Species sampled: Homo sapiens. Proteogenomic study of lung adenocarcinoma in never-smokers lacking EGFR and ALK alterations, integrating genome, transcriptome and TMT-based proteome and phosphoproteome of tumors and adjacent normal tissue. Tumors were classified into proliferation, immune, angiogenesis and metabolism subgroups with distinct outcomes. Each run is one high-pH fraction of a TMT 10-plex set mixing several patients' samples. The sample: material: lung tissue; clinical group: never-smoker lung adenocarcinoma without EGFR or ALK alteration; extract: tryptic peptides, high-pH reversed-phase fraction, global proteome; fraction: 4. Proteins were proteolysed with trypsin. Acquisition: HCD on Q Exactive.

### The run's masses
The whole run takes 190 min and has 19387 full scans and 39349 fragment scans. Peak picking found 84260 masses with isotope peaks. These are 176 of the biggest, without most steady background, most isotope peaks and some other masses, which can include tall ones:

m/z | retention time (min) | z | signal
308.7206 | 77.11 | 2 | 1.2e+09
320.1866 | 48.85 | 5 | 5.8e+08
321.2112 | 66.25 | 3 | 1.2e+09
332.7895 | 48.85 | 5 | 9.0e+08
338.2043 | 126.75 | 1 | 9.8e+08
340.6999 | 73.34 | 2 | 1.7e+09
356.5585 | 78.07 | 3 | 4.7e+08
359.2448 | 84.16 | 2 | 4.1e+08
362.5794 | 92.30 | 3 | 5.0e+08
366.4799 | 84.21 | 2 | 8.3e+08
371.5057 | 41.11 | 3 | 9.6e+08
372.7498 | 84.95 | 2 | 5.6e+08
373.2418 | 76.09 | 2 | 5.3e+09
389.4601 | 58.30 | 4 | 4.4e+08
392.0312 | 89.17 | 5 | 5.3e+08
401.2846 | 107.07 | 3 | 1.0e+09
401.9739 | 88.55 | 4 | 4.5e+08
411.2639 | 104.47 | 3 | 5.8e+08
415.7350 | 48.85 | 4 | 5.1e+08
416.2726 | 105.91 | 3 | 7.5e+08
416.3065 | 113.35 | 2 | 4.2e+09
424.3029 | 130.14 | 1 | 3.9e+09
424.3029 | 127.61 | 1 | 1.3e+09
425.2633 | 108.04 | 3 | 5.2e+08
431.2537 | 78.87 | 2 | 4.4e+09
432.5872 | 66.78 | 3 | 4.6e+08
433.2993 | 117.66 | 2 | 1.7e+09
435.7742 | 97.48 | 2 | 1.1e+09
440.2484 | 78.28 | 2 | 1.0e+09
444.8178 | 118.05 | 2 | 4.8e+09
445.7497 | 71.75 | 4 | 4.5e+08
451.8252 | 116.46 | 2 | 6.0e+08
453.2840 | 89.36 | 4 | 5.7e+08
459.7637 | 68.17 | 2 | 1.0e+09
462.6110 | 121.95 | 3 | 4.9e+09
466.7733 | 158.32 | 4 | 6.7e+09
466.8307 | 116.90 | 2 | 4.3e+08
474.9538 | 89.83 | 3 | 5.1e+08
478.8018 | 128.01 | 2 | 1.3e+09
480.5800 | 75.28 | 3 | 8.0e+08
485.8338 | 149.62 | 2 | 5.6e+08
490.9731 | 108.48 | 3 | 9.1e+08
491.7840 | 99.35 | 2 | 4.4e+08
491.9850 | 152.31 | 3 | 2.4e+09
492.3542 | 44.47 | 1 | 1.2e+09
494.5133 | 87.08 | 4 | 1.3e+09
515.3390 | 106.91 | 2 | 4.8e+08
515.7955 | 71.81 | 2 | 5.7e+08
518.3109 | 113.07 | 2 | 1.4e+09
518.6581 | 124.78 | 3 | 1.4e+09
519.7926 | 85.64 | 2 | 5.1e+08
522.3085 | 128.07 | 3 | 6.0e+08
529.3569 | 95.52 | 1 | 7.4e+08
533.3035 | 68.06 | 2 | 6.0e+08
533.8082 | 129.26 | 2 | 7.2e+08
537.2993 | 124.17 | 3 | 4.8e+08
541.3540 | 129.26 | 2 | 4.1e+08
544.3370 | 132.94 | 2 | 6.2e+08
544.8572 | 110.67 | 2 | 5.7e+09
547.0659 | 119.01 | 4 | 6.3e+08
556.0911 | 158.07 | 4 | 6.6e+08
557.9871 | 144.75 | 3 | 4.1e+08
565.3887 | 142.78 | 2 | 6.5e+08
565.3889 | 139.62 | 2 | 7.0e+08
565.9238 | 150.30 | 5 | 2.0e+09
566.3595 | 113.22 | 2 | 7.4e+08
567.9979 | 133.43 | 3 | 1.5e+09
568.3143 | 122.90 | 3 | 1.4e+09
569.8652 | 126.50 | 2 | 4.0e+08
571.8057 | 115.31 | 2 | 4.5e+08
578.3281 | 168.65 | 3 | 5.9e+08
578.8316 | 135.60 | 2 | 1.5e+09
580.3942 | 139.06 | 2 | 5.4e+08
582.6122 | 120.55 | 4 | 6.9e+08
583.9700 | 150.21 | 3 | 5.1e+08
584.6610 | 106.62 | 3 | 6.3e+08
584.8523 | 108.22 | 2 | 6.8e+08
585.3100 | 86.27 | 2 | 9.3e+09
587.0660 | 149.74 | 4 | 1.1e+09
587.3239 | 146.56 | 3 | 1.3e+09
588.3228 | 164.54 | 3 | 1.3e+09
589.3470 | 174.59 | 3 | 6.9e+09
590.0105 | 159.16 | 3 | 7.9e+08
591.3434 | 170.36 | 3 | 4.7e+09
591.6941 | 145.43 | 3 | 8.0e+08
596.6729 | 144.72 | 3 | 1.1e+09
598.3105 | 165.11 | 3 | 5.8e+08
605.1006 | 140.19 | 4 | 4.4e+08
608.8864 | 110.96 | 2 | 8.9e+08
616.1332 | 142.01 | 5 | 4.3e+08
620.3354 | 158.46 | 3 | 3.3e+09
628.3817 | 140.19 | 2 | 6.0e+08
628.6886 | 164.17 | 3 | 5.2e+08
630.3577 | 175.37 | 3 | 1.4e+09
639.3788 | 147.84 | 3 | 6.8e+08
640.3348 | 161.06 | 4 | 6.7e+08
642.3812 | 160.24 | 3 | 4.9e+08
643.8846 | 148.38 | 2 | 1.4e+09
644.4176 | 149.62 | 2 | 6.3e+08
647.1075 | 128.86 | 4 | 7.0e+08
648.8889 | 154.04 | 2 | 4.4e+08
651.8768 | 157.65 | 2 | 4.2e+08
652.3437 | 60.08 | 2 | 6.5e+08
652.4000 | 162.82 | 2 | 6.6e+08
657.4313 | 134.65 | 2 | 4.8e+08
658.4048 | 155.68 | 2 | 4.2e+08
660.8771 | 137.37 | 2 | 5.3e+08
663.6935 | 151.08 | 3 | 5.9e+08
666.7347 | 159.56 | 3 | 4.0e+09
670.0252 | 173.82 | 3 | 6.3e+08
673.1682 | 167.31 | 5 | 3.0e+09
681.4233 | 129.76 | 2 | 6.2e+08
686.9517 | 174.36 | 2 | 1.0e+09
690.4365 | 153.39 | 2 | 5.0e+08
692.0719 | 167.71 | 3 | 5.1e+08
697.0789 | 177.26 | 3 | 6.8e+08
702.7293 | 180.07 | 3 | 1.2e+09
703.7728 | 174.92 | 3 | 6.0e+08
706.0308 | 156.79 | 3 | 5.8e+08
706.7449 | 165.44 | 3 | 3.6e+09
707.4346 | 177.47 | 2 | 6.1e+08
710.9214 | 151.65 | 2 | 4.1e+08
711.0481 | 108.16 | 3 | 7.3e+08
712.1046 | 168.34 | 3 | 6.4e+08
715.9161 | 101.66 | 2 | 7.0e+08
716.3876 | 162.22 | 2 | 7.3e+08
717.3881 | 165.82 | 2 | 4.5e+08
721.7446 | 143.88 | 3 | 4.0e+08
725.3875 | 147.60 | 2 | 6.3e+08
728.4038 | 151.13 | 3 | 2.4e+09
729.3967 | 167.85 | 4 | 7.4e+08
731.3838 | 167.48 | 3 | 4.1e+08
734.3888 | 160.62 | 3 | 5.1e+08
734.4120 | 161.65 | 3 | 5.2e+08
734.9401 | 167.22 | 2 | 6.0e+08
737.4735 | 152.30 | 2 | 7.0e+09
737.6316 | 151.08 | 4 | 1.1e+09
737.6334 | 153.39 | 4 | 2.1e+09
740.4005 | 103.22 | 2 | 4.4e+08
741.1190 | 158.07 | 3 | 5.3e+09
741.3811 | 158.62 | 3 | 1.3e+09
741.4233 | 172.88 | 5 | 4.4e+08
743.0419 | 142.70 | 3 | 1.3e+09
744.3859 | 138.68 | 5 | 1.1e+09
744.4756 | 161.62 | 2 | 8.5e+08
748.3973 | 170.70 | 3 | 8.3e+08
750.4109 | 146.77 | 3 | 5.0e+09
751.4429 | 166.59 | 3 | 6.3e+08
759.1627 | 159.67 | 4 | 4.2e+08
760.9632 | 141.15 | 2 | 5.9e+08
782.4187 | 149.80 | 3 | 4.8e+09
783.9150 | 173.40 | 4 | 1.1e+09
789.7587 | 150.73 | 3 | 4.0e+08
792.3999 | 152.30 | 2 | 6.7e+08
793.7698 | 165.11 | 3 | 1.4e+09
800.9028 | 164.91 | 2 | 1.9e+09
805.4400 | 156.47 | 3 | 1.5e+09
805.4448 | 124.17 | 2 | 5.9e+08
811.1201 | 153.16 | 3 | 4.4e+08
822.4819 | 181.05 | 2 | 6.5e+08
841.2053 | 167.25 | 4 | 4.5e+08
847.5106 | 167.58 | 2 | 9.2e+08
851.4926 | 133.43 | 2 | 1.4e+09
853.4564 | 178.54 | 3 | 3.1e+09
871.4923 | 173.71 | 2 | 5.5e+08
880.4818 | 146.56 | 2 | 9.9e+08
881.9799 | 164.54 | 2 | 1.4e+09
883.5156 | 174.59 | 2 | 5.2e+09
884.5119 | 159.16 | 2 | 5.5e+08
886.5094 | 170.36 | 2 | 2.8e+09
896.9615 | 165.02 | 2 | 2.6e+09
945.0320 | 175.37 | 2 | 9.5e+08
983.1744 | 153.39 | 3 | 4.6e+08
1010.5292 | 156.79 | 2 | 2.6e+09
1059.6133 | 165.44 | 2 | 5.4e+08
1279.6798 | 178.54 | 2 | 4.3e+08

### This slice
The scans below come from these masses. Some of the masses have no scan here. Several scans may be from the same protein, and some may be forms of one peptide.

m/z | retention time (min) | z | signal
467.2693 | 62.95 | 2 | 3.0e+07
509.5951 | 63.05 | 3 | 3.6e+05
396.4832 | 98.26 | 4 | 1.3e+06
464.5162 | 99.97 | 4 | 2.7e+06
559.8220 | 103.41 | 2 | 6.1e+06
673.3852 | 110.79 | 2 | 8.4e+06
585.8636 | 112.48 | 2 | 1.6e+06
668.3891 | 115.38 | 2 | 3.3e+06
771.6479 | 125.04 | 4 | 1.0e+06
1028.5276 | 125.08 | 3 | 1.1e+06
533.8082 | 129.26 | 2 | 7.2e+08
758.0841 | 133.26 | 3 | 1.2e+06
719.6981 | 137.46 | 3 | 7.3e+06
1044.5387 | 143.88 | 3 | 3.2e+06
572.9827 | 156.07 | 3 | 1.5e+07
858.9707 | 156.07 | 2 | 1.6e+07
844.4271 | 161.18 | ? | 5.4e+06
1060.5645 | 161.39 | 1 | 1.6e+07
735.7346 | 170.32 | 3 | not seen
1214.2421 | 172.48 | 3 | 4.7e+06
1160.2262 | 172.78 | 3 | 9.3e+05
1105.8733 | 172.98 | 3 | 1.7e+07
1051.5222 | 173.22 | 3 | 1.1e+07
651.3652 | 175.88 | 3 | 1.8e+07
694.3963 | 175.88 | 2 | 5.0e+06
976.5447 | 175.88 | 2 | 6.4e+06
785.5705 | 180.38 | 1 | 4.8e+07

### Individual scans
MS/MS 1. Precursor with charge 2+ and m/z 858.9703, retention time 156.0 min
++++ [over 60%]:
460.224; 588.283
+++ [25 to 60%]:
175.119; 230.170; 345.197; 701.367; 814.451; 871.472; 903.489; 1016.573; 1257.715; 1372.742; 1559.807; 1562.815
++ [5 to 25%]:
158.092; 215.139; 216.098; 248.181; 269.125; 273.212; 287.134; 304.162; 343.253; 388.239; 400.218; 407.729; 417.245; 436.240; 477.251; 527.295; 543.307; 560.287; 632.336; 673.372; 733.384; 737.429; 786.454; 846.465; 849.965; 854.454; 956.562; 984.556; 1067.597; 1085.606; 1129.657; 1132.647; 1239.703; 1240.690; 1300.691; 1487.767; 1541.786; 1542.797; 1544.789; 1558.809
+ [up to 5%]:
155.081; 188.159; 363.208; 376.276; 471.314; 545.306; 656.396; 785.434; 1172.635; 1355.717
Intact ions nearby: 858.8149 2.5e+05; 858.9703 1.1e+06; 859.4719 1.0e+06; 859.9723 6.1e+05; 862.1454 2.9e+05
ID: (+229.16)-DDQILGLTSQLER (confidence 0.99)
Protein: TBC1 domain family member 2B (TBC1D2B, Q9UPU7)
Explained peaks: b2 at 460.22 | b3 at 588.28 | y1 at 175.12 | b4 at 701.37 | b6 at 871.47 | y11 at 1257.72 | y9 at 1016.57 | cleaved tag at 230.17 | y8 at 903.49 | b1 at 345.20 | b5 at 814.45 | y12 at 1372.74 | a4 at 673.37 | b7 at 984.56 | y10 at 1129.66 | y11-NH3 at 1240.69 | a3 at 560.29 | precursor-H2O^2+ at 849.97 | y6 at 733.38 | y5 at 632.34 | int(SQ) at 216.10 | a5 at 786.45 | y1-NH3 at 158.09 | b8 at 1085.61 | y4-H2O at 527.30 | y11-H2O at 1239.70 | y3-NH3 at 400.22 | y2-NH3 at 287.13 | b6-NH3 at 854.45 | a7 at 956.56 | y7 at 846.47 | y2 at 304.16 | y3 at 417.25 | b10 at 1300.69 | int(LT) at 215.14 | b8-H2O at 1067.60 | y4 at 545.31 | y12-NH3 at 1355.72 | b9 at 1172.64

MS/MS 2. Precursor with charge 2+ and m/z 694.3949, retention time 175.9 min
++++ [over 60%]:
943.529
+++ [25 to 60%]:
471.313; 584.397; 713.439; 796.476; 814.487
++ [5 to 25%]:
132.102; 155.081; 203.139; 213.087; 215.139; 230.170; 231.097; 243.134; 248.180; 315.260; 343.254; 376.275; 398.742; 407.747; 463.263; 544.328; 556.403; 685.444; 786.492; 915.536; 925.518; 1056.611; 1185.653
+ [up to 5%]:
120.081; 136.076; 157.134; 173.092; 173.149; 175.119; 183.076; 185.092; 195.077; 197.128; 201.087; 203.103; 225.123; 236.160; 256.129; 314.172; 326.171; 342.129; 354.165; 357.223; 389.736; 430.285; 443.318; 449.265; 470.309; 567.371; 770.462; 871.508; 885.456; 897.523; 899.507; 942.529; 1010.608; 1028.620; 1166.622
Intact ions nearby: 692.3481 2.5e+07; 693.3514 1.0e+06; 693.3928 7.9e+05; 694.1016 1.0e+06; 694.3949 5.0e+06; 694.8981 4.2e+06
ID: (+229.16)-LQLETEIEAL (confidence 0.99)
Protein: Keratin, type I cytoskeletal 18 (KRT18, P05783) (or a close relative)
Explained peaks: b6 at 943.53 | b4 at 713.44 | b2 at 471.31 | b3 at 584.40 | b5 at 814.49 | b5-H2O at 796.48 | a6 at 915.54 | cleaved tag at 230.17 | b6-H2O at 925.52 | y1 at 132.10 | b1 at 343.25 | int(LE) at 243.13 | int(ET-H2O) at 213.09 | y2 at 203.14 | b7 at 1056.61 | int(ET) at 231.10 | a4 at 685.44 | a5 at 786.49 | int(LE-CO) at 215.14 | a1 at 315.26 | a3 at 556.40 | b8 at 1185.65 | int(EA-CO) at 173.09 | b3-NH3 at 567.37 | a2 at 443.32 | int(EA) at 201.09 | y3-H2O at 314.17 | a7 at 1028.62 | int(EA-H2O) at 183.08 | int(LE-H2O) at 225.12 | int(ET-CO) at 203.10

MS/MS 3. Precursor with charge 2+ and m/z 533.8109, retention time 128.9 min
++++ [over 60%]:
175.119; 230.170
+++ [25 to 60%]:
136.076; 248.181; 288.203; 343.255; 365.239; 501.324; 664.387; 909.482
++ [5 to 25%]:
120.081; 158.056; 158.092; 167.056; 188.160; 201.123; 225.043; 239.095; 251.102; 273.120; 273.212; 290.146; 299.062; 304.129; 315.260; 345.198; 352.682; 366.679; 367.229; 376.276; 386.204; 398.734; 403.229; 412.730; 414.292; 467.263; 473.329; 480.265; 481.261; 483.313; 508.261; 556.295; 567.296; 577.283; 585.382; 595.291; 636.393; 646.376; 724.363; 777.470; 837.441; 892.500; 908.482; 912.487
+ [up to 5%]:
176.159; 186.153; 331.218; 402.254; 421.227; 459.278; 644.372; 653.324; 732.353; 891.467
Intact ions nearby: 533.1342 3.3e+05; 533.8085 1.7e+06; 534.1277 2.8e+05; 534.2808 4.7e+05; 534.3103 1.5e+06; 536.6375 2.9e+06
ID: (+229.16)-LASYLDR (confidence 0.99)
Protein: Keratin, type I cytoskeletal 18 (KRT18, P05783) (or a close relative)
Explained peaks: cleaved tag at 230.17 | y1 at 175.12 | Imm-Y at 136.08 | b3 at 501.32 | b4 at 664.39 | b1 at 343.26 | a1 at 315.26 | y6 at 724.36 | y1-NH3 at 158.09 | a4 at 636.39 | b2 at 414.29 | b6 at 892.50 | y2-NH3 at 273.12 | b4-H2O at 646.38 | a3 at 473.33 | y3-NH3 at 386.20 | b5 at 777.47 | b3-H2O at 483.31 | y2 at 290.15 | y3 at 403.23 | y5 at 653.32

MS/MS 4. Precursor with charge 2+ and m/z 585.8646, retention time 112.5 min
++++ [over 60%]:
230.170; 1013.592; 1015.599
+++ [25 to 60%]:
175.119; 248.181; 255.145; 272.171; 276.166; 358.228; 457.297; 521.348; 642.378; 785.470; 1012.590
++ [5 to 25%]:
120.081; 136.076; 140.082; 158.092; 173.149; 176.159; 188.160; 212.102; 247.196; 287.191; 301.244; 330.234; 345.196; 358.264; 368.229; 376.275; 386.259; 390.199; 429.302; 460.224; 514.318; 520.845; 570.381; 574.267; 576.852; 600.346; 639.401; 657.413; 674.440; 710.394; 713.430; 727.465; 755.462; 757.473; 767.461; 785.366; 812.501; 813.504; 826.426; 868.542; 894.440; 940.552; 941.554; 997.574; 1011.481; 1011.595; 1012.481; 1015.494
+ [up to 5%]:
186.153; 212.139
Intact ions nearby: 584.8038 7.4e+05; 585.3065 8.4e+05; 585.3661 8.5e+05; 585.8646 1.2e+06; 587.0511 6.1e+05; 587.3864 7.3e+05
ID: (+229.16)-QVISQLPR isolated at M+1 (confidence 0.90)
Explained peaks: cleaved tag at 230.17 | y1 at 175.12 | y2-NH3 at 255.15 | b1 at 358.23 | y2 at 272.17 | b5 at 785.47 | b2 at 457.30 | b3 at 570.38 | b4 at 657.41 | y7 iso1 at 813.50 | a1 at 330.23 | y7 at 812.50 | y1-NH3 at 158.09 | b5-H2O at 767.46 | a5 at 757.47 | b4-H2O at 639.40 | y6 at 713.43 | y5 at 600.35 | precursor-NH3^2+ at 576.85 | a2 at 429.30 | y3-NH3 at 368.23

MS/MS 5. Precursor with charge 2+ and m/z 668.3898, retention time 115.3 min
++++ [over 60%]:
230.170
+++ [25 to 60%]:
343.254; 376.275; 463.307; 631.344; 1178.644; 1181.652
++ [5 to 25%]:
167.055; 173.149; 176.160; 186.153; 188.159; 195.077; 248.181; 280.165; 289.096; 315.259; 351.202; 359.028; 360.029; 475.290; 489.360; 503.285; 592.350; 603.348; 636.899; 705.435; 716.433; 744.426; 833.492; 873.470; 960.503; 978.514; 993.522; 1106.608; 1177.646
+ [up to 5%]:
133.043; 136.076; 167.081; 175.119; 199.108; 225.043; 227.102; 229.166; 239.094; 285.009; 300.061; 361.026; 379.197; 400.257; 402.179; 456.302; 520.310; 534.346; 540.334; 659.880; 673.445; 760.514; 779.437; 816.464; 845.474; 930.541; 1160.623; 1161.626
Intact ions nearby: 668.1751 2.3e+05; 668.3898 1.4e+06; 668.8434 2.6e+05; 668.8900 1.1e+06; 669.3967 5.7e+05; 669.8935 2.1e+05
ID: (+229.16)-LC(+57.02)QIESK(+229.16) (confidence 0.99)
Protein: TBC1 domain family member 2B (TBC1D2B, Q9UPU7)
Explained peaks: cleaved tag at 230.17 | y2 at 463.31 | b3 at 631.34 | y1 at 376.28 | b1 at 343.25 | a1 at 315.26 | y6 at 993.52 | b2 at 503.29 | b5 at 873.47 | y3 at 592.35 | b4 at 744.43 | y4 at 705.44 | a3 at 603.35 | a2 at 475.29 | y5 at 833.49 | int(C(+57.02)Q) at 289.10 | a4 at 716.43 | b6 at 960.50 | precursor-NH3^2+ at 659.88 | a5 at 845.47 | Imm-C(cam) at 133.04 | y5-NH3 at 816.46 | int(C(+57.02)QI) at 402.18

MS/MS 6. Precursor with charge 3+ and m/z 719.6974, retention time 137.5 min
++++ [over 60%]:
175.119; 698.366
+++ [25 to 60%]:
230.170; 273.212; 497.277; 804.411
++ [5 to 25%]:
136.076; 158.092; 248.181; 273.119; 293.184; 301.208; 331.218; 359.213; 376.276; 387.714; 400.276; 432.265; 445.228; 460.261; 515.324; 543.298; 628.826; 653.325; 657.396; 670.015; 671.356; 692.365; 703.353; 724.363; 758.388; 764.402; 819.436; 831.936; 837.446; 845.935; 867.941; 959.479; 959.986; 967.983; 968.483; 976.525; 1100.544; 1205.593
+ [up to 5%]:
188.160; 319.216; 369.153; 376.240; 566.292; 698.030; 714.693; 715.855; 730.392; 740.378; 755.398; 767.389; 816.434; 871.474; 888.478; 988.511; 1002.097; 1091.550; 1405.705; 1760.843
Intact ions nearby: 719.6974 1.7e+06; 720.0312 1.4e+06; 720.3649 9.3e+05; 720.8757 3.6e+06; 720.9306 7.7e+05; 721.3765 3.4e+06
Relative to scan 3, the neutral mass is about 1090.46 Da heavier. Shared peaks include scan 3's y1, y5 and y6.
ID: (+229.16)-ETM(+15.99)QSLNDRLASYLDR (confidence 0.99)
Protein: Keratin, type I cytoskeletal 18 (KRT18, P05783) (or a close relative)
Explained peaks: precursor-CH4SO^3+ at 698.37 | y1 at 175.12 | y8^2+ at 497.28 | cleaved tag at 230.17 | y7 at 837.45 | y6 at 724.36 | b5-CH4SO at 758.39 | Imm-Y at 136.08 | b1 at 359.21 | y5 at 653.33 | a1 at 331.22 | b4-CH4SO at 671.36 | b3-CH4SO at 543.30 | b2 at 460.26 | y7-H2O at 819.44 | y1-NH3 at 158.09 | y2-NH3 at 273.12 | y10-NH3 at 1205.59 | b8-CH4SO at 1100.54 | y12-NH3^2+ at 703.35 | a2 at 432.27 | y8-NH3 at 976.53 | y9-NH3 at 1091.55 | y4 at 566.29 | b6-CH4SO at 871.47 | y12-NH3 at 1405.71 | y13-NH3^2+ at 767.39

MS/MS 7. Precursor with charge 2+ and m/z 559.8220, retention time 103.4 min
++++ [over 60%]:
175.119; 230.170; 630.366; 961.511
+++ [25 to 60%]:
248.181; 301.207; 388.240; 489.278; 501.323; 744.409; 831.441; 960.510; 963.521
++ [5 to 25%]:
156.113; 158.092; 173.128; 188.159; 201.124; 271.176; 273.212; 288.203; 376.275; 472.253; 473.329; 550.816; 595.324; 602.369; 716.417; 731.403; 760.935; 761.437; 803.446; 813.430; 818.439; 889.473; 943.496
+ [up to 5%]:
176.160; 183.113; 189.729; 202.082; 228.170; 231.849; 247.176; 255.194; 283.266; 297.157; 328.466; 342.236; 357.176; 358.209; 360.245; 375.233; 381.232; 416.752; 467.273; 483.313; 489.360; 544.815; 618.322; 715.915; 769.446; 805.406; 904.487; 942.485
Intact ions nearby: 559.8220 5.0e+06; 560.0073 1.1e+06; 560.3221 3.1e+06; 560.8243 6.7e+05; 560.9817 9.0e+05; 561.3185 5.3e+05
ID: (+229.16)-ASLENSLR (confidence 0.99)
Protein: Keratin, type I cytoskeletal 18 (KRT18, P05783) (or a close relative)
Explained peaks: y1 at 175.12 | cleaved tag at 230.17 | b4 at 630.37 | b6 at 831.44 | b5 at 744.41 | b3 at 501.32 | b2 at 388.24 | y4 at 489.28 | b1 at 301.21 | y7 at 818.44 | y1-NH3 at 158.09 | a6 at 803.45 | a1 at 273.21 | b6-H2O at 813.43 | precursor-H2O^2+ at 550.82 | y2-NH3 at 271.18 | y2 at 288.20 | int(SL-CO) at 173.13 | y4-NH3 at 472.25 | y6 at 731.40 | int(SL) at 201.12 | a3 at 473.33 | a5 at 716.42 | a4 at 602.37 | y3 at 375.23 | y5 at 618.32 | int(NS) at 202.08 | a2 at 360.25 | y3-NH3 at 358.21 | b3-H2O at 483.31 | int(LEN) at 357.18 | int(SL-H2O) at 183.11

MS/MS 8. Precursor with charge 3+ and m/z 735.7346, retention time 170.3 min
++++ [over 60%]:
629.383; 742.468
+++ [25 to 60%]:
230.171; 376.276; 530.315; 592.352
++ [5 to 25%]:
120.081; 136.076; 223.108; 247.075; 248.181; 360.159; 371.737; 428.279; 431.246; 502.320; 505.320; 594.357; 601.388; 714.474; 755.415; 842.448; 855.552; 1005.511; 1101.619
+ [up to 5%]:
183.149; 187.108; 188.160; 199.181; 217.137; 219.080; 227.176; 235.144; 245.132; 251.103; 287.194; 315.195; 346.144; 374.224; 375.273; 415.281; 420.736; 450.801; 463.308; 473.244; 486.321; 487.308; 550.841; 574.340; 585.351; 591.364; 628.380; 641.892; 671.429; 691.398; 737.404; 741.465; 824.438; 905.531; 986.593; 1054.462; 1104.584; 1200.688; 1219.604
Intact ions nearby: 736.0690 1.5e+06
ID: (+229.16)-GSGVVIIMDVYSYSEK(+229.16) (confidence 0.99)
Protein: Peroxisomal multifunctional enzyme type 2 (HSD17B4, P51659)
Explained peaks: b5 at 629.38 | b6 at 742.47 | b4 at 530.32 | y3 at 592.35 | y1 at 376.28 | cleaved tag at 230.17 | y5 at 842.45 | b9 at 1101.62 | b7 at 855.55 | Imm-Y at 136.08 | y4 at 755.42 | y6 at 1005.51 | y2 at 505.32 | int(IMD) at 360.16 | a4 at 502.32 | a5 at 601.39 | int(MD) at 247.08 | int(YS-CO) at 223.11 | b3 at 431.25 | a6 at 714.47 | int(II-CO) at 199.18 | int(YS) at 251.10 | int(IM-CO) at 217.14 | int(II) at 227.18 | y3-H2O at 574.34 | int(IM) at 245.13 | b8 at 986.59 | b10 at 1200.69 | y8 at 1219.60 | y2-H2O at 487.31 | int(IIMD) at 473.24 | int(MDV) at 346.14 | y5-H2O at 824.44 | int(MD-CO) at 219.08 | y7 at 1104.58 | b2 at 374.22 | b1 at 287.19 | y4-H2O at 737.40

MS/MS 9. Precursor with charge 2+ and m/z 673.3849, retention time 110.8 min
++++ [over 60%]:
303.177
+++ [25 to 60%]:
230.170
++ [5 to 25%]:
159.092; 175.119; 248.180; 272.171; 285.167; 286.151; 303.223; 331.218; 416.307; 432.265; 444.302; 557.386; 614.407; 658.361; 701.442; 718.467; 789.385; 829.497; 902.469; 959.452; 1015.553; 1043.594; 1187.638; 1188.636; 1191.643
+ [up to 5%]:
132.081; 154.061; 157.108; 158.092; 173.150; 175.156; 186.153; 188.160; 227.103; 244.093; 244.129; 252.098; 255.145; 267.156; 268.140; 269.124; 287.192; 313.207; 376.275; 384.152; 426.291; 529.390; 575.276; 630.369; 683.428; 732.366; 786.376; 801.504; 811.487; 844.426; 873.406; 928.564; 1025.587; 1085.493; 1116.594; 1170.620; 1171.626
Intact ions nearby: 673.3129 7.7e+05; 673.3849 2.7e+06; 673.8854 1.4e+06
ID: (+229.16)-TLLGSQVDQR (confidence 0.99)
Protein: TBC1 domain family member 2B (TBC1D2B, Q9UPU7)
Explained peaks: y2 at 303.18 | cleaved tag at 230.17 | b2 at 444.30 | b1 at 331.22 | b8 at 1043.59 | y1 at 175.12 | y2-NH3 at 286.15 | b3 at 557.39 | b4 at 614.41 | b6 at 829.50 | y7 at 789.39 | a1 at 303.22 | b5 at 701.44 | y9 at 1015.55 | y8 at 902.47 | a2 at 416.31 | y2-H2O at 285.17 | y1-NH3 at 158.09 | b2-H2O at 426.29 | a6 at 801.50 | b7 at 928.56 | a3 at 529.39 | y6 at 732.37 | b6-H2O at 811.49 | b5-H2O at 683.43 | int(DQ) at 244.09 | b8-H2O at 1025.59 | y1-H2O at 157.11

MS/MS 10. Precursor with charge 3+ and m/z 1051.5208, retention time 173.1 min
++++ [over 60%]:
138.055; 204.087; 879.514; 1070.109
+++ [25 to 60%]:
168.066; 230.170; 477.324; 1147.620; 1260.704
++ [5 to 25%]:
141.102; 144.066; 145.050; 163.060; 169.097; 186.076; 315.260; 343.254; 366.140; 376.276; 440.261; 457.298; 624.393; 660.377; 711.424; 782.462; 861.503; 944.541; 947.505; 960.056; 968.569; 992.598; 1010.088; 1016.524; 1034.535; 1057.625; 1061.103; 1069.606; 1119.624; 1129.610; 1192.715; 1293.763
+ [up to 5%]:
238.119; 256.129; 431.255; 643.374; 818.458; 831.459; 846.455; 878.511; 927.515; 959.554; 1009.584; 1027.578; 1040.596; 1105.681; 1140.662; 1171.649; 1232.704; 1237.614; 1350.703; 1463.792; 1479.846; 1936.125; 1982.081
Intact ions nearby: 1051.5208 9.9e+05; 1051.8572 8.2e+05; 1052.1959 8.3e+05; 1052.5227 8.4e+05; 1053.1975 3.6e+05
ID: (+229.16)-LN(+1216.42)WTSLLPASFTK(+229.16) (confidence 0.90)
Protein: Neutral cholesterol ester hydrolase 1 (NCEH1, Q6PIU2)
Explained peaks: y6 at 879.51 | HexNAc at 204.09 | HexNAc fragment at 138.06 | Y1^2+ at 1070.11 | HexNAc-2H2O at 168.07 | y2 at 477.32 | cleaved tag at 230.17 | y4 at 711.42 | HexNAc-H2O at 186.08 | y1 at 376.28 | Y0^2+ at 968.57 | y3 at 624.39 | y7 at 992.60 | y5 at 782.46 | y6^2+ at 440.26 | b1 at 343.25 | HexHexNAc at 366.14 | b2 at 457.30 | b7 at 1057.63 | HexNAc fragment at 144.07 | y9 at 1192.72 | int(PA) at 169.10 | a1 at 315.26 | y6-H2O at 861.50 | b6 at 944.54 | y10 at 1293.76 | int(PA-CO) at 141.10 | int(PAS) at 256.13 | y6-H2O^2+ at 431.26 | b7-NH3 at 1040.60 | Y2^2+ at 1171.65 | b6-NH3 at 927.52 | y11 at 1479.85 | y8 at 1105.68 | b5 at 831.46 | int(PAS-H2O) at 238.12 | b3 at 643.37 | Y0 at 1936.13

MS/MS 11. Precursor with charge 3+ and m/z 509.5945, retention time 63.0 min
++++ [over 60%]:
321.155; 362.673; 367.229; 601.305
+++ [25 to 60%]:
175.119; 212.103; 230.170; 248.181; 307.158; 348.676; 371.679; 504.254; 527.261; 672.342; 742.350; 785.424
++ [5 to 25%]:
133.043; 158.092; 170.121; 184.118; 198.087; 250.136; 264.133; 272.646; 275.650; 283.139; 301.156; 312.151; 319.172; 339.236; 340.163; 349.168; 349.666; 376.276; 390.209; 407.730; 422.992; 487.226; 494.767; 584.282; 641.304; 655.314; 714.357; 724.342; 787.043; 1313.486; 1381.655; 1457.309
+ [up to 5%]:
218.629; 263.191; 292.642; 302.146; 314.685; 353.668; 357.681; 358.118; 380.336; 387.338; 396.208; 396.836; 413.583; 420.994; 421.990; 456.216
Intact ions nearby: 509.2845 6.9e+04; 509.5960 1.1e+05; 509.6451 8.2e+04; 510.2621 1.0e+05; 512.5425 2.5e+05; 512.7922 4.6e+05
ID: (+229.16)-HC(+57.02)NTIAPNAGSR (confidence 0.99)
Protein: Peroxisomal multifunctional enzyme type 2 (HSD17B4, P51659)
Explained peaks: y6 at 601.31 | b4-H2O^2+ at 362.67 | b1 at 367.23 | b3^2+ at 321.16 | y7 at 672.34 | cleaved tag at 230.17 | y5 at 504.25 | b4 at 742.35 | b2 at 527.26 | y1 at 175.12 | b4^2+ at 371.68 | y8 at 785.42 | int(PN) at 212.10 | b3 at 641.30 | y4 at 390.21 | b4-H2O at 724.34 | a4 at 714.36 | b2^2+ at 264.13 | y5-NH3 at 487.23 | y6-NH3 at 584.28 | y7-NH3 at 655.31 | Imm-C(cam) at 133.04 | int(PNAG) at 340.16 | b1^2+ at 184.12 | y6^2+ at 301.16 | y1-NH3 at 158.09 | int(APN) at 283.14 | a1 at 339.24 | b3-H2O^2+ at 312.15 | y3 at 319.17 | y6-NH3^2+ at 292.64 | y3-NH3 at 302.15

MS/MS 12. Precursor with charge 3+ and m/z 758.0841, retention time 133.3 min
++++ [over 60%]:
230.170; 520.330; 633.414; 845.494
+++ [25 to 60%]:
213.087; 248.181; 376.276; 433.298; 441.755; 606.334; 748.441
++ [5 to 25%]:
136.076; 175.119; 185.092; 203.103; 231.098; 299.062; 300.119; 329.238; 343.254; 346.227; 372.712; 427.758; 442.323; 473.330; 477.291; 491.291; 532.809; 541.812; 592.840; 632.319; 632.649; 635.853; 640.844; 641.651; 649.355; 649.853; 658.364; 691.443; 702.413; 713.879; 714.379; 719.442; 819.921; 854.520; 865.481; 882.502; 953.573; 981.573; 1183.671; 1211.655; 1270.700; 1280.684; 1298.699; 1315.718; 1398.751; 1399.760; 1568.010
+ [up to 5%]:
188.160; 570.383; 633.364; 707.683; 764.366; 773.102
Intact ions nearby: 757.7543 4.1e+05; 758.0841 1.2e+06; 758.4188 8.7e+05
ID: (+229.16)-RFSVYVTESQPDLSGK(+229.16) isolated at M+1 (confidence 0.99)
Protein: Translation initiation factor eIF2B subunit alpha (EIF2B1, Q14232)
Explained peaks: y3 at 520.33 | y6 at 845.49 | cleaved tag at 230.17 | y4 at 633.41 | y2 at 433.30 | b8^2+ at 606.33 | int(PD) at 213.09 | y5 at 748.44 | b5^2+ at 441.76 | y1 at 376.28 | Imm-Y at 136.08 | b7-H2O^2+ at 532.81 | b9^2+ at 649.85 | b6^2+ at 491.29 | b5 at 882.50 | b9-H2O^2+ at 640.84 | a6 at 953.57 | b7^2+ at 541.81 | b10^2+ iso1 at 714.38 | b9 at 1298.70 | a9 at 1270.70 | int(TE) at 231.10 | int(PD-CO) at 185.09 | b4-NH3 at 702.41 | b9-H2O at 1280.68 | b5-NH3 at 865.48 | a4 at 691.44 | b4 at 719.44 | b10^2+ at 713.88 | b6 at 981.57 | b8 at 1211.66 | a8 at 1183.67 | b12^2+ at 819.92 | int(TE-CO) at 203.10

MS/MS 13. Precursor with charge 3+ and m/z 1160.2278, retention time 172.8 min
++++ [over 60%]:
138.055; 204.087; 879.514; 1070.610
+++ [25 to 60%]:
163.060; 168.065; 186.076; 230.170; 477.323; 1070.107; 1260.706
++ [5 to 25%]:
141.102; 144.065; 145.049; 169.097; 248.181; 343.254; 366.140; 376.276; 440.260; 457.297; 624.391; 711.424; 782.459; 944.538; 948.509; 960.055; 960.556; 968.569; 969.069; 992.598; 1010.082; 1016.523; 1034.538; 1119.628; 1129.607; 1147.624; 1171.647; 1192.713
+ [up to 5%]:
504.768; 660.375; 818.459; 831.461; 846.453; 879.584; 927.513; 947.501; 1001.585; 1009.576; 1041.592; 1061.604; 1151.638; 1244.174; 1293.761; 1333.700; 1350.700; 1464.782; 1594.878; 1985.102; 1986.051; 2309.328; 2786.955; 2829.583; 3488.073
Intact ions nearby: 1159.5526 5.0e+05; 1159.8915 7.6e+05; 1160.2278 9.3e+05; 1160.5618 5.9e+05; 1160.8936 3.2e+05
ID: (+229.16)-LN(+1540.53)WTSLLPASFTK(+229.16) isolated at M+2 (confidence 0.90)
Protein: Neutral cholesterol ester hydrolase 1 (NCEH1, Q6PIU2)
Explained peaks: y6 at 879.51 | HexNAc at 204.09 | Y1^2+ iso1 at 1070.61 | HexNAc fragment at 138.06 | Y1^2+ at 1070.11 | HexNAc-2H2O at 168.07 | cleaved tag at 230.17 | y2 at 477.32 | HexNAc-H2O at 186.08 | y1 at 376.28 | y4 at 711.42 | Y0^2+ iso1 at 969.07 | y6^2+ at 440.26 | y7 at 992.60 | y3 at 624.39 | Y0^2+ at 968.57 | HexHexNAc at 366.14 | b1 at 343.25 | y5 at 782.46 | HexNAc fragment at 144.07 | y9 at 1192.71 | Y2^2+ at 1171.65 | b6 at 944.54 | int(PA) at 169.10 | b2 at 457.30 | int(PA-CO) at 141.10 | y10 at 1293.76 | b6-NH3 at 927.51 | Y4^2+ at 1333.70 | b5 at 831.46

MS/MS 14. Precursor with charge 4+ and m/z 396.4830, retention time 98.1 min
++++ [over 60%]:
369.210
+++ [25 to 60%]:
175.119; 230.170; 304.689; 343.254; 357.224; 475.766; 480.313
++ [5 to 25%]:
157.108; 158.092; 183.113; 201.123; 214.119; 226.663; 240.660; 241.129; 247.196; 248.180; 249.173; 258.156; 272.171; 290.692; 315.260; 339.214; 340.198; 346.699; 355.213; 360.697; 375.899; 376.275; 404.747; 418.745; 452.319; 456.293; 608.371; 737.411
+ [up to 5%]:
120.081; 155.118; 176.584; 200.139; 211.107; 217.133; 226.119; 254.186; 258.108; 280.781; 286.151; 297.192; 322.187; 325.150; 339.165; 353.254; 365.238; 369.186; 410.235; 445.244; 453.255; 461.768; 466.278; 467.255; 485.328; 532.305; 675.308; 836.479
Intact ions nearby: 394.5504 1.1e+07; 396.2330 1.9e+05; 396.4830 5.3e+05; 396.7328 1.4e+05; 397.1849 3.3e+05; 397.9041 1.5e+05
ID: (+229.16)-LHQEVNLVVM(+15.99)R (confidence 0.90)
Protein: T-cell surface glycoprotein CD4 (CD4, P01730)
Explained peaks: b4^2+ at 369.21 | cleaved tag at 230.17 | b2 at 480.31 | b3^2+ at 304.69 | y1 at 175.12 | y3-CH4SO at 357.22 | b6^2+ at 475.77 | b1 at 343.25 | b5^2+ at 418.75 | y4-CH4SO at 456.29 | b3 at 608.37 | b4 at 737.41 | b4-NH3^2+ at 360.70 | a2 at 452.32 | a1 at 315.26 | int(VN) at 214.12 | y2-CH4SO at 258.16 | b2^2+ at 240.66 | y1-H2O at 157.11 | y1-NH3 at 158.09 | b6-NH3^2+ at 467.26 | int(QE) at 258.11 | b5 at 836.48 | b5-NH3^2+ at 410.24 | b7^2+ at 532.31

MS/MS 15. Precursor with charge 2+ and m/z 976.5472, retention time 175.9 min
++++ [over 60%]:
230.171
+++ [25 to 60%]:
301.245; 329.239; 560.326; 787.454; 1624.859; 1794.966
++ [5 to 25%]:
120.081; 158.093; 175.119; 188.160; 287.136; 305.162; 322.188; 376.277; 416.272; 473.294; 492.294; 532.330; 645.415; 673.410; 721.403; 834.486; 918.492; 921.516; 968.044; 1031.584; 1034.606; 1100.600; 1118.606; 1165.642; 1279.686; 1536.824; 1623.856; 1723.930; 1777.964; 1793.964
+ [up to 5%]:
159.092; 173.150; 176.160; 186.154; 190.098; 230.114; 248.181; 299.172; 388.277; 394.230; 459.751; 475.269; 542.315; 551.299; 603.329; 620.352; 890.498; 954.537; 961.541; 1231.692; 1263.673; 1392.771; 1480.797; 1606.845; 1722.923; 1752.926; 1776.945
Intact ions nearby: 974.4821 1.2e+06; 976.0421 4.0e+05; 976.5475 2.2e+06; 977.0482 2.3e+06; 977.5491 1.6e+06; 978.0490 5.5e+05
ID: (+229.16)-VSGSINMLSLTQGLFR (confidence 0.99)
Protein: Small ribosomal subunit protein uS5m (MRPS5, P82675)
Explained peaks: cleaved tag at 230.17 | a1 at 301.25 | b1 at 329.24 | y15 iso1 at 1624.86 | b6 at 787.45 | b4 at 560.33 | y15 at 1623.86 | y1 at 175.12 | b7 at 918.49 | b2 at 416.27 | y11 at 1279.69 | a4 at 532.33 | b8 at 1031.58 | b9 at 1118.61 | b5 at 673.41 | y2-NH3 at 305.16 | Imm-F at 120.08 | y14 at 1536.82 | y8 at 921.52 | b3 at 473.29 | a5 at 645.42 | b9-H2O at 1100.60 | y9 at 1034.61 | y6 at 721.40 | b15 at 1777.96 | int(TQG) at 287.14 | y10 at 1165.64 | y1-NH3 at 158.09 | y4 at 492.29 | y2 at 322.19 | y7 at 834.49 | y12 at 1392.77 | b10 at 1231.69 | int(QGL) at 299.17 | a7 at 890.50 | y5 at 620.35 | b4-H2O at 542.32 | int(TQ) at 230.11 | y4-NH3 at 475.27 | a2 at 388.28 | y5-NH3 at 603.33

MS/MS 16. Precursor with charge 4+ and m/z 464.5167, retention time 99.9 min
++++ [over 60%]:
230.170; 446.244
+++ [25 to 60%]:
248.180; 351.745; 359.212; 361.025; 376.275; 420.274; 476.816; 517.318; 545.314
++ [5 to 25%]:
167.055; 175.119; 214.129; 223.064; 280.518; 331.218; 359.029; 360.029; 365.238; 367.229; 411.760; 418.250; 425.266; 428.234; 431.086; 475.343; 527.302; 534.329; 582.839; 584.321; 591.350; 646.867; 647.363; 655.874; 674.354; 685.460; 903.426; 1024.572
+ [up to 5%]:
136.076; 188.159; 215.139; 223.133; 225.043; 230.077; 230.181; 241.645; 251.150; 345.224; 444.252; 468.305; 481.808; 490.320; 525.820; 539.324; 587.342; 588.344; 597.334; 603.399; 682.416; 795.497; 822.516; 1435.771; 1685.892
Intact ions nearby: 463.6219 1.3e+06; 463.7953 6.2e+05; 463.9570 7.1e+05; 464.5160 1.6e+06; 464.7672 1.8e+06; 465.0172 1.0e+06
ID: (+229.16)-Q(+0.98)SVENDIHGLRK(+229.16) (confidence 0.99)
Protein: Keratin, type I cytoskeletal 18 (KRT18, P05783) (or a close relative)
Explained peaks: b2 at 446.24 | cleaved tag at 230.17 | y1 at 376.28 | y5^2+ at 420.27 | b3 at 545.31 | b1 at 359.21 | y6^2+ at 476.82 | y4^2+ at 351.75 | a3 at 517.32 | a2 at 418.25 | b4 at 674.35 | y8^2+ at 591.35 | y4-NH3 at 685.46 | b2-H2O at 428.23 | y5-NH3^2+ at 411.76 | a1 at 331.22 | y5^3+ at 280.52 | b6 at 903.43 | y9^2+ at 655.87 | y7^2+ at 534.33 | y9-NH3^2+ at 647.36 | y8-NH3^2+ at 582.84 | b3-H2O at 527.30 | y9-H2O^2+ at 646.87 | y5-NH3 at 822.52 | int(ND) at 230.08 | int(IH) at 251.15 | y7-NH3^2+ at 525.82 | y6-NH3^2+ at 468.31

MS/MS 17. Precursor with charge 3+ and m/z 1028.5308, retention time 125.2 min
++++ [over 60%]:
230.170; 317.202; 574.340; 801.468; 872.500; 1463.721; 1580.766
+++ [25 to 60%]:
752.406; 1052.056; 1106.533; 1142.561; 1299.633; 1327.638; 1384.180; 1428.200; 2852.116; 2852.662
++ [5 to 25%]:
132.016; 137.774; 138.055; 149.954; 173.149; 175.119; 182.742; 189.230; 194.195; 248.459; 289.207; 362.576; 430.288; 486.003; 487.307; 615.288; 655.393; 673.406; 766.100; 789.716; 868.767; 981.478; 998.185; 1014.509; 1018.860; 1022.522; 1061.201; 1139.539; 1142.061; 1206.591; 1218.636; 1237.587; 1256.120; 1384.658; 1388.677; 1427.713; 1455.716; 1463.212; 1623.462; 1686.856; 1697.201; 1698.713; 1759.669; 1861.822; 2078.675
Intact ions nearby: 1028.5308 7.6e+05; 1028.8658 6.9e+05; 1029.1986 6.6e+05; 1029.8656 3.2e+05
ID: (+229.16)-SLGSVQAPSYGARPVSSAASVYAGAGGSGSR (confidence 0.90)
Protein: Keratin, type I cytoskeletal 18 (KRT18, P05783) (or a close relative)
Explained peaks: y18 at 1580.77 | b7 at 872.50 | b6 at 801.47 | cleaved tag at 230.17 | b1 at 317.20 | b4 at 574.34 | y29^2+ at 1327.64 | b20^2+ at 1052.06 | y25^2+ iso1 at 1142.56 | b13^2+ at 752.41 | y24^2+ at 1106.53 | y30^2+ at 1384.18 | precursor-H2O^3+ at 1022.52 | a1 at 289.21 | b23^2+ at 1218.64 | b2 at 430.29 | y25^2+ at 1142.06 | y13 at 1139.54 | b3 at 487.31 | y11 at 981.48 | b5 at 673.41 | y22^2+ at 1014.51 | y16 at 1384.66 | b5-H2O at 655.39 | y1 at 175.12

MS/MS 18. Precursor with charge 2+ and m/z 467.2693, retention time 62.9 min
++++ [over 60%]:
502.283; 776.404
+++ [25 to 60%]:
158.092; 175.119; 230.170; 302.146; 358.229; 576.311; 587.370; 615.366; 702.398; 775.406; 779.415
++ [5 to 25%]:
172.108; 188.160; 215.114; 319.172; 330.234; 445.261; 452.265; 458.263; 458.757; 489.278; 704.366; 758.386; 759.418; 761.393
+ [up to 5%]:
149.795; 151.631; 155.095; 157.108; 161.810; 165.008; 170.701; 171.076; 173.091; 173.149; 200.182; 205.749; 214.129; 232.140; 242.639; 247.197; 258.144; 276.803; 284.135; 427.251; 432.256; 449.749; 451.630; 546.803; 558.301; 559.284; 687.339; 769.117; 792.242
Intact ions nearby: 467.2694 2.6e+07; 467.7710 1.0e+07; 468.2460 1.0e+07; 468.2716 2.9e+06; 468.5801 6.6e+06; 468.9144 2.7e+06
ID: (+229.16)-GASGISGR (confidence 0.60) or (+229.16)-QSGLSGR (confidence 0.25)
Another sequence also explains some of the peaks.
Explained peaks (best match): b4 at 502.28 | b5 at 615.37 | cleaved tag at 230.17 | y1-NH3 at 158.09 | y6 at 576.31 | y1 at 175.12 | b2 at 358.23 | a5 at 587.37 | b6 at 702.40 | y3-NH3 at 302.15 | y2-NH3 at 215.11 | a2 at 330.23 | b3 at 445.26 | b7 at 759.42 | precursor-NH3^2+ at 458.76 | y5 at 489.28 | precursor-H2O^2+ at 458.26 | y3 at 319.17 | y4 at 432.26 | int(SGI) at 258.14 | y6-NH3 at 559.28 | y6-H2O at 558.30 | b3-H2O at 427.25 | y2 at 232.14 | y2-H2O at 214.13 | y1-H2O at 157.11

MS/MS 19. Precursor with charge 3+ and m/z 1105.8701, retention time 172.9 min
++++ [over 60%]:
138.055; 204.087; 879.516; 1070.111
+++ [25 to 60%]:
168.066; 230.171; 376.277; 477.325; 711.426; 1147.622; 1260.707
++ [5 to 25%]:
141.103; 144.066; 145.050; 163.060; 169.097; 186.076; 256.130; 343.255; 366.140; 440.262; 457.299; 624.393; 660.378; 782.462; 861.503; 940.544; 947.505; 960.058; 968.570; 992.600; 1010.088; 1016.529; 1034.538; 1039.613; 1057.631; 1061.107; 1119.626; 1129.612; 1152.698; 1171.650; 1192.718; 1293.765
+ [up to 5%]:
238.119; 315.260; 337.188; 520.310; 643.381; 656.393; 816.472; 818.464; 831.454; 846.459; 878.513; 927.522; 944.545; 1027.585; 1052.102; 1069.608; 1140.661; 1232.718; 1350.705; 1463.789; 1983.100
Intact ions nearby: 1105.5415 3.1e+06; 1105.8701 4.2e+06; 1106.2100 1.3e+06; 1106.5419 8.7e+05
ID: (+229.16)-LN(+1378.48)WTSLLPASFTK(+229.16) isolated at M+1 (confidence 0.90)
Protein: Neutral cholesterol ester hydrolase 1 (NCEH1, Q6PIU2)
Explained peaks: y6 at 879.52 | HexNAc at 204.09 | HexNAc fragment at 138.06 | Y1^2+ at 1070.11 | HexNAc-2H2O at 168.07 | cleaved tag at 230.17 | y4 at 711.43 | y2 at 477.33 | y1 at 376.28 | HexNAc-H2O at 186.08 | y3 at 624.39 | Y0^2+ at 968.57 | y7 at 992.60 | b1 at 343.26 | y6^2+ at 440.26 | y5 at 782.46 | HexHexNAc at 366.14 | int(PA) at 169.10 | HexNAc fragment at 144.07 | b2 at 457.30 | b7-H2O at 1039.61 | y6-H2O at 861.50 | Y2^2+ at 1171.65 | int(PA-CO) at 141.10 | y9 at 1192.72 | b7 at 1057.63 | int(PAS) at 256.13 | y10 at 1293.77 | a1 at 315.26 | b6 at 944.55 | b6-NH3 at 927.52 | b5 at 831.45 | int(PAS-H2O) at 238.12 | b3 at 643.38

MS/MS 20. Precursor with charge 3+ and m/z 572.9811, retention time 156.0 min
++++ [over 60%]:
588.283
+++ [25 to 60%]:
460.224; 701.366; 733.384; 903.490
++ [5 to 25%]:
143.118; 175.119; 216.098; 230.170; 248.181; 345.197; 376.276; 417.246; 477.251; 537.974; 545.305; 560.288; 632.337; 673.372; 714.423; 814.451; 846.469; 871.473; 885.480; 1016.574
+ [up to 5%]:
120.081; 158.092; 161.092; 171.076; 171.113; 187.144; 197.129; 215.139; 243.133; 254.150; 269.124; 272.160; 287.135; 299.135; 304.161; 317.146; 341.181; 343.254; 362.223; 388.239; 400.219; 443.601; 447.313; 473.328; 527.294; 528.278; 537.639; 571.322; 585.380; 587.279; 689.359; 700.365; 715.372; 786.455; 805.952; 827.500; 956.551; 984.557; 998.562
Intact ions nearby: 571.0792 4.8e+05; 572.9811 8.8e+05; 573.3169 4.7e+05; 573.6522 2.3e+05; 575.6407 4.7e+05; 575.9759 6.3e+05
Same neutral mass as scan 1, in a different charge state and at about the same time. The peaks in common include scan 1's y2, y3, y4, y5, y6, y7, y8 and y9.
ID: (+229.16)-DDQILGLTSQLER (confidence 0.99)
Protein: TBC1 domain family member 2B (TBC1D2B, Q9UPU7)
Explained peaks: b3 at 588.28 | b2 at 460.22 | b4 at 701.37 | y8 at 903.49 | y6 at 733.38 | a4 at 673.37 | y5 at 632.34 | b6 at 871.47 | y1 at 175.12 | a3 at 560.29 | cleaved tag at 230.17 | y9 at 1016.57 | b5 at 814.45 | y4 at 545.31 | y3 at 417.25 | int(LG-CO) at 143.12 | y8-H2O at 885.48 | y7 at 846.47 | int(SQ) at 216.10 | b1 at 345.20 | y2 at 304.16 | y3-NH3 at 400.22 | int(LT) at 215.14 | int(LG) at 171.11 | int(GLT) at 272.16 | y1-NH3 at 158.09 | y2-NH3 at 287.14 | y4-NH3 at 528.28 | int(LE) at 243.13 | int(TSQ) at 317.15 | y9-H2O at 998.56 | int(GLT-H2O) at 254.15 | y6-H2O at 715.37 | b7 at 984.56 | a5 at 786.46 | int(LT-CO) at 187.14 | int(TSQ-H2O) at 299.14 | int(LT-H2O) at 197.13 | y4-H2O at 527.29

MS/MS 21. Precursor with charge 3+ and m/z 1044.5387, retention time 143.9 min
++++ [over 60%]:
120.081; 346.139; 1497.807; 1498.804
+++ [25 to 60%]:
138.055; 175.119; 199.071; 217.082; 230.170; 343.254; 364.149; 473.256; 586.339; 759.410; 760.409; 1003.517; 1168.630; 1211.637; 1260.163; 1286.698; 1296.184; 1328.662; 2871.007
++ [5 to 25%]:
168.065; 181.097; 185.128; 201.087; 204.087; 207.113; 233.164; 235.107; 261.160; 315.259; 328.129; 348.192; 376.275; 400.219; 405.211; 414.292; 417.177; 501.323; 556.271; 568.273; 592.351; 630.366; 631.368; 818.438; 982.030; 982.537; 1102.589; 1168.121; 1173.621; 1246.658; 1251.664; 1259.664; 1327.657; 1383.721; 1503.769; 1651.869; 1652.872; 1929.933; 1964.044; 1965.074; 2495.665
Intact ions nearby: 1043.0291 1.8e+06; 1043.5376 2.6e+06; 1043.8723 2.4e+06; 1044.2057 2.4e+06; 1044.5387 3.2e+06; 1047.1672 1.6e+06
ID: no reliable match

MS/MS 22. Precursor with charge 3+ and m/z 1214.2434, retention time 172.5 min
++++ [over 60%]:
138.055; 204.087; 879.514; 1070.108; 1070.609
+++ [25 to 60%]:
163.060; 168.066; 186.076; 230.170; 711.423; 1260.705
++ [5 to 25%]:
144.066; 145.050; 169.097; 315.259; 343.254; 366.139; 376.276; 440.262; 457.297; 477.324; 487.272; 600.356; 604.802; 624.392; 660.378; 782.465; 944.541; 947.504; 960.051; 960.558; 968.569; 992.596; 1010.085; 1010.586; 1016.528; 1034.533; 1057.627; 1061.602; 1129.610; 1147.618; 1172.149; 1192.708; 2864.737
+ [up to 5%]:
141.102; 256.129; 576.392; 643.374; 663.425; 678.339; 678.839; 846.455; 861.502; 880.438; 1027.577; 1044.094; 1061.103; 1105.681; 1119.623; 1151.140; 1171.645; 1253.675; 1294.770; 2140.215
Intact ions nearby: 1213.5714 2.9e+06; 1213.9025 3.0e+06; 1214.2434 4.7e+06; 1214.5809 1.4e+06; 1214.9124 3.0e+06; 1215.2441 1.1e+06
ID: (+229.16)-LN(+1702.58)WTSLLPASFTK(+229.16) isolated at M+2 (confidence 0.90)
Protein: Neutral cholesterol ester hydrolase 1 (NCEH1, Q6PIU2)
Explained peaks: Y1^2+ iso1 at 1070.61 | y6 at 879.51 | HexNAc at 204.09 | HexNAc fragment at 138.06 | Y1^2+ at 1070.11 | HexNAc-2H2O at 168.07 | cleaved tag at 230.17 | HexNAc-H2O at 186.08 | y4 at 711.42 | y2 at 477.32 | y1 at 376.28 | Y0^2+ at 968.57 | y3 at 624.39 | HexHexNAc at 366.14 | y7 at 992.60 | y6^2+ at 440.26 | b2 at 457.30 | b1 at 343.25 | HexNAc fragment at 144.07 | b6 at 944.54 | y9 at 1192.71 | a1 at 315.26 | y5 at 782.47 | Y2^2+ iso1 at 1172.15 | b7 at 1057.63 | int(PA) at 169.10 | b3 at 643.37 | y6-H2O at 861.50 | y8 at 1105.68 | int(PA-CO) at 141.10 | Y2^2+ at 1171.65 | int(PAS) at 256.13

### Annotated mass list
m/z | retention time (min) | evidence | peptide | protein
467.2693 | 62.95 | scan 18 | (+229.16)-GASGISGR (uncertain) | -
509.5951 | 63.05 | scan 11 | (+229.16)-HC(+57.02)NTIAPNAGSR | HSD17B4
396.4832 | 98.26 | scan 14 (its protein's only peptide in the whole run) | (+229.16)-LHQEVNLVVM(+15.99)R | CD4 (rests on one peptide)
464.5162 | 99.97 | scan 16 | (+229.16)-Q(+0.98)SVENDIHGLRK(+229.16) | KRT18 (or a close relative)
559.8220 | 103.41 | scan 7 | (+229.16)-ASLENSLR | KRT18 (or a close relative)
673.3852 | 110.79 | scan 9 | (+229.16)-TLLGSQVDQR | TBC1D2B
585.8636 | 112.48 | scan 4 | (+229.16)-QVISQLPR isolated at M+1 | -
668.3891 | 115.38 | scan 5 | (+229.16)-LC(+57.02)QIESK(+229.16) | TBC1D2B
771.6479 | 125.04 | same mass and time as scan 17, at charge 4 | (+229.16)-SLGSVQAPSYGARPVSSAASVYAGAGGSGSR | KRT18 (or a close relative)
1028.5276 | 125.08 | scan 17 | (+229.16)-SLGSVQAPSYGARPVSSAASVYAGAGGSGSR | KRT18 (or a close relative)
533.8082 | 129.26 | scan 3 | (+229.16)-LASYLDR | KRT18 (or a close relative)
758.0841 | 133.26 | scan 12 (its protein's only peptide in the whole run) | (+229.16)-RFSVYVTESQPDLSGK(+229.16) isolated at M+1 | EIF2B1 (rests on one peptide)
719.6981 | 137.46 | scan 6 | (+229.16)-ETM(+15.99)QSLNDRLASYLDR | KRT18 (or a close relative)
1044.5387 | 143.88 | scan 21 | unknown | -
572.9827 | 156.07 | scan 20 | (+229.16)-DDQILGLTSQLER | TBC1D2B
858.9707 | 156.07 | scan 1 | (+229.16)-DDQILGLTSQLER | TBC1D2B
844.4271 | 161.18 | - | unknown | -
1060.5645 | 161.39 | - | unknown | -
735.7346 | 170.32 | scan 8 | (+229.16)-GSGVVIIMDVYSYSEK(+229.16) | HSD17B4
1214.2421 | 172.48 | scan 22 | (+229.16)-LN(+1702.58)WTSLLPASFTK(+229.16) isolated at M+2 | NCEH1
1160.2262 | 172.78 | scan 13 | (+229.16)-LN(+1540.53)WTSLLPASFTK(+229.16) isolated at M+2 | NCEH1
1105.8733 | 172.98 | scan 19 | (+229.16)-LN(+1378.48)WTSLLPASFTK(+229.16) isolated at M+1 | NCEH1
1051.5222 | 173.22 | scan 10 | (+229.16)-LN(+1216.42)WTSLLPASFTK(+229.16) | NCEH1
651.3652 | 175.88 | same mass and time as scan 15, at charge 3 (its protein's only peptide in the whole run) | (+229.16)-VSGSINMLSLTQGLFR | MRPS5 (rests on one peptide)
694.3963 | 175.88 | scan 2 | (+229.16)-LQLETEIEAL | KRT18 (or a close relative)
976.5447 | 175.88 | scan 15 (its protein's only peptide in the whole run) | (+229.16)-VSGSINMLSLTQGLFR | MRPS5 (rests on one peptide)
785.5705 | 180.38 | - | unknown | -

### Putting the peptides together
- Scans 1, 5, 9 and 20: 3 peptides of TBC1 domain family member 2B (TBC1D2B, Q9UPU7). These scans cover residues 402-414, 535-541 and 791-800 of its 963 residues.
- Scans 2, 3, 6, 7, 16 and 17: 6 peptides of Keratin, type I cytoskeletal 18 (KRT18, P05783). These scans cover residues 15-45, 82-97, 176-187, 197-206 and 318-325 of its 430 residues.
- Scans 8 and 11: 2 peptides of Peroxisomal multifunctional enzyme type 2 (HSD17B4, P51659). These scans cover residues 188-199 and 436-451 of its 736 residues.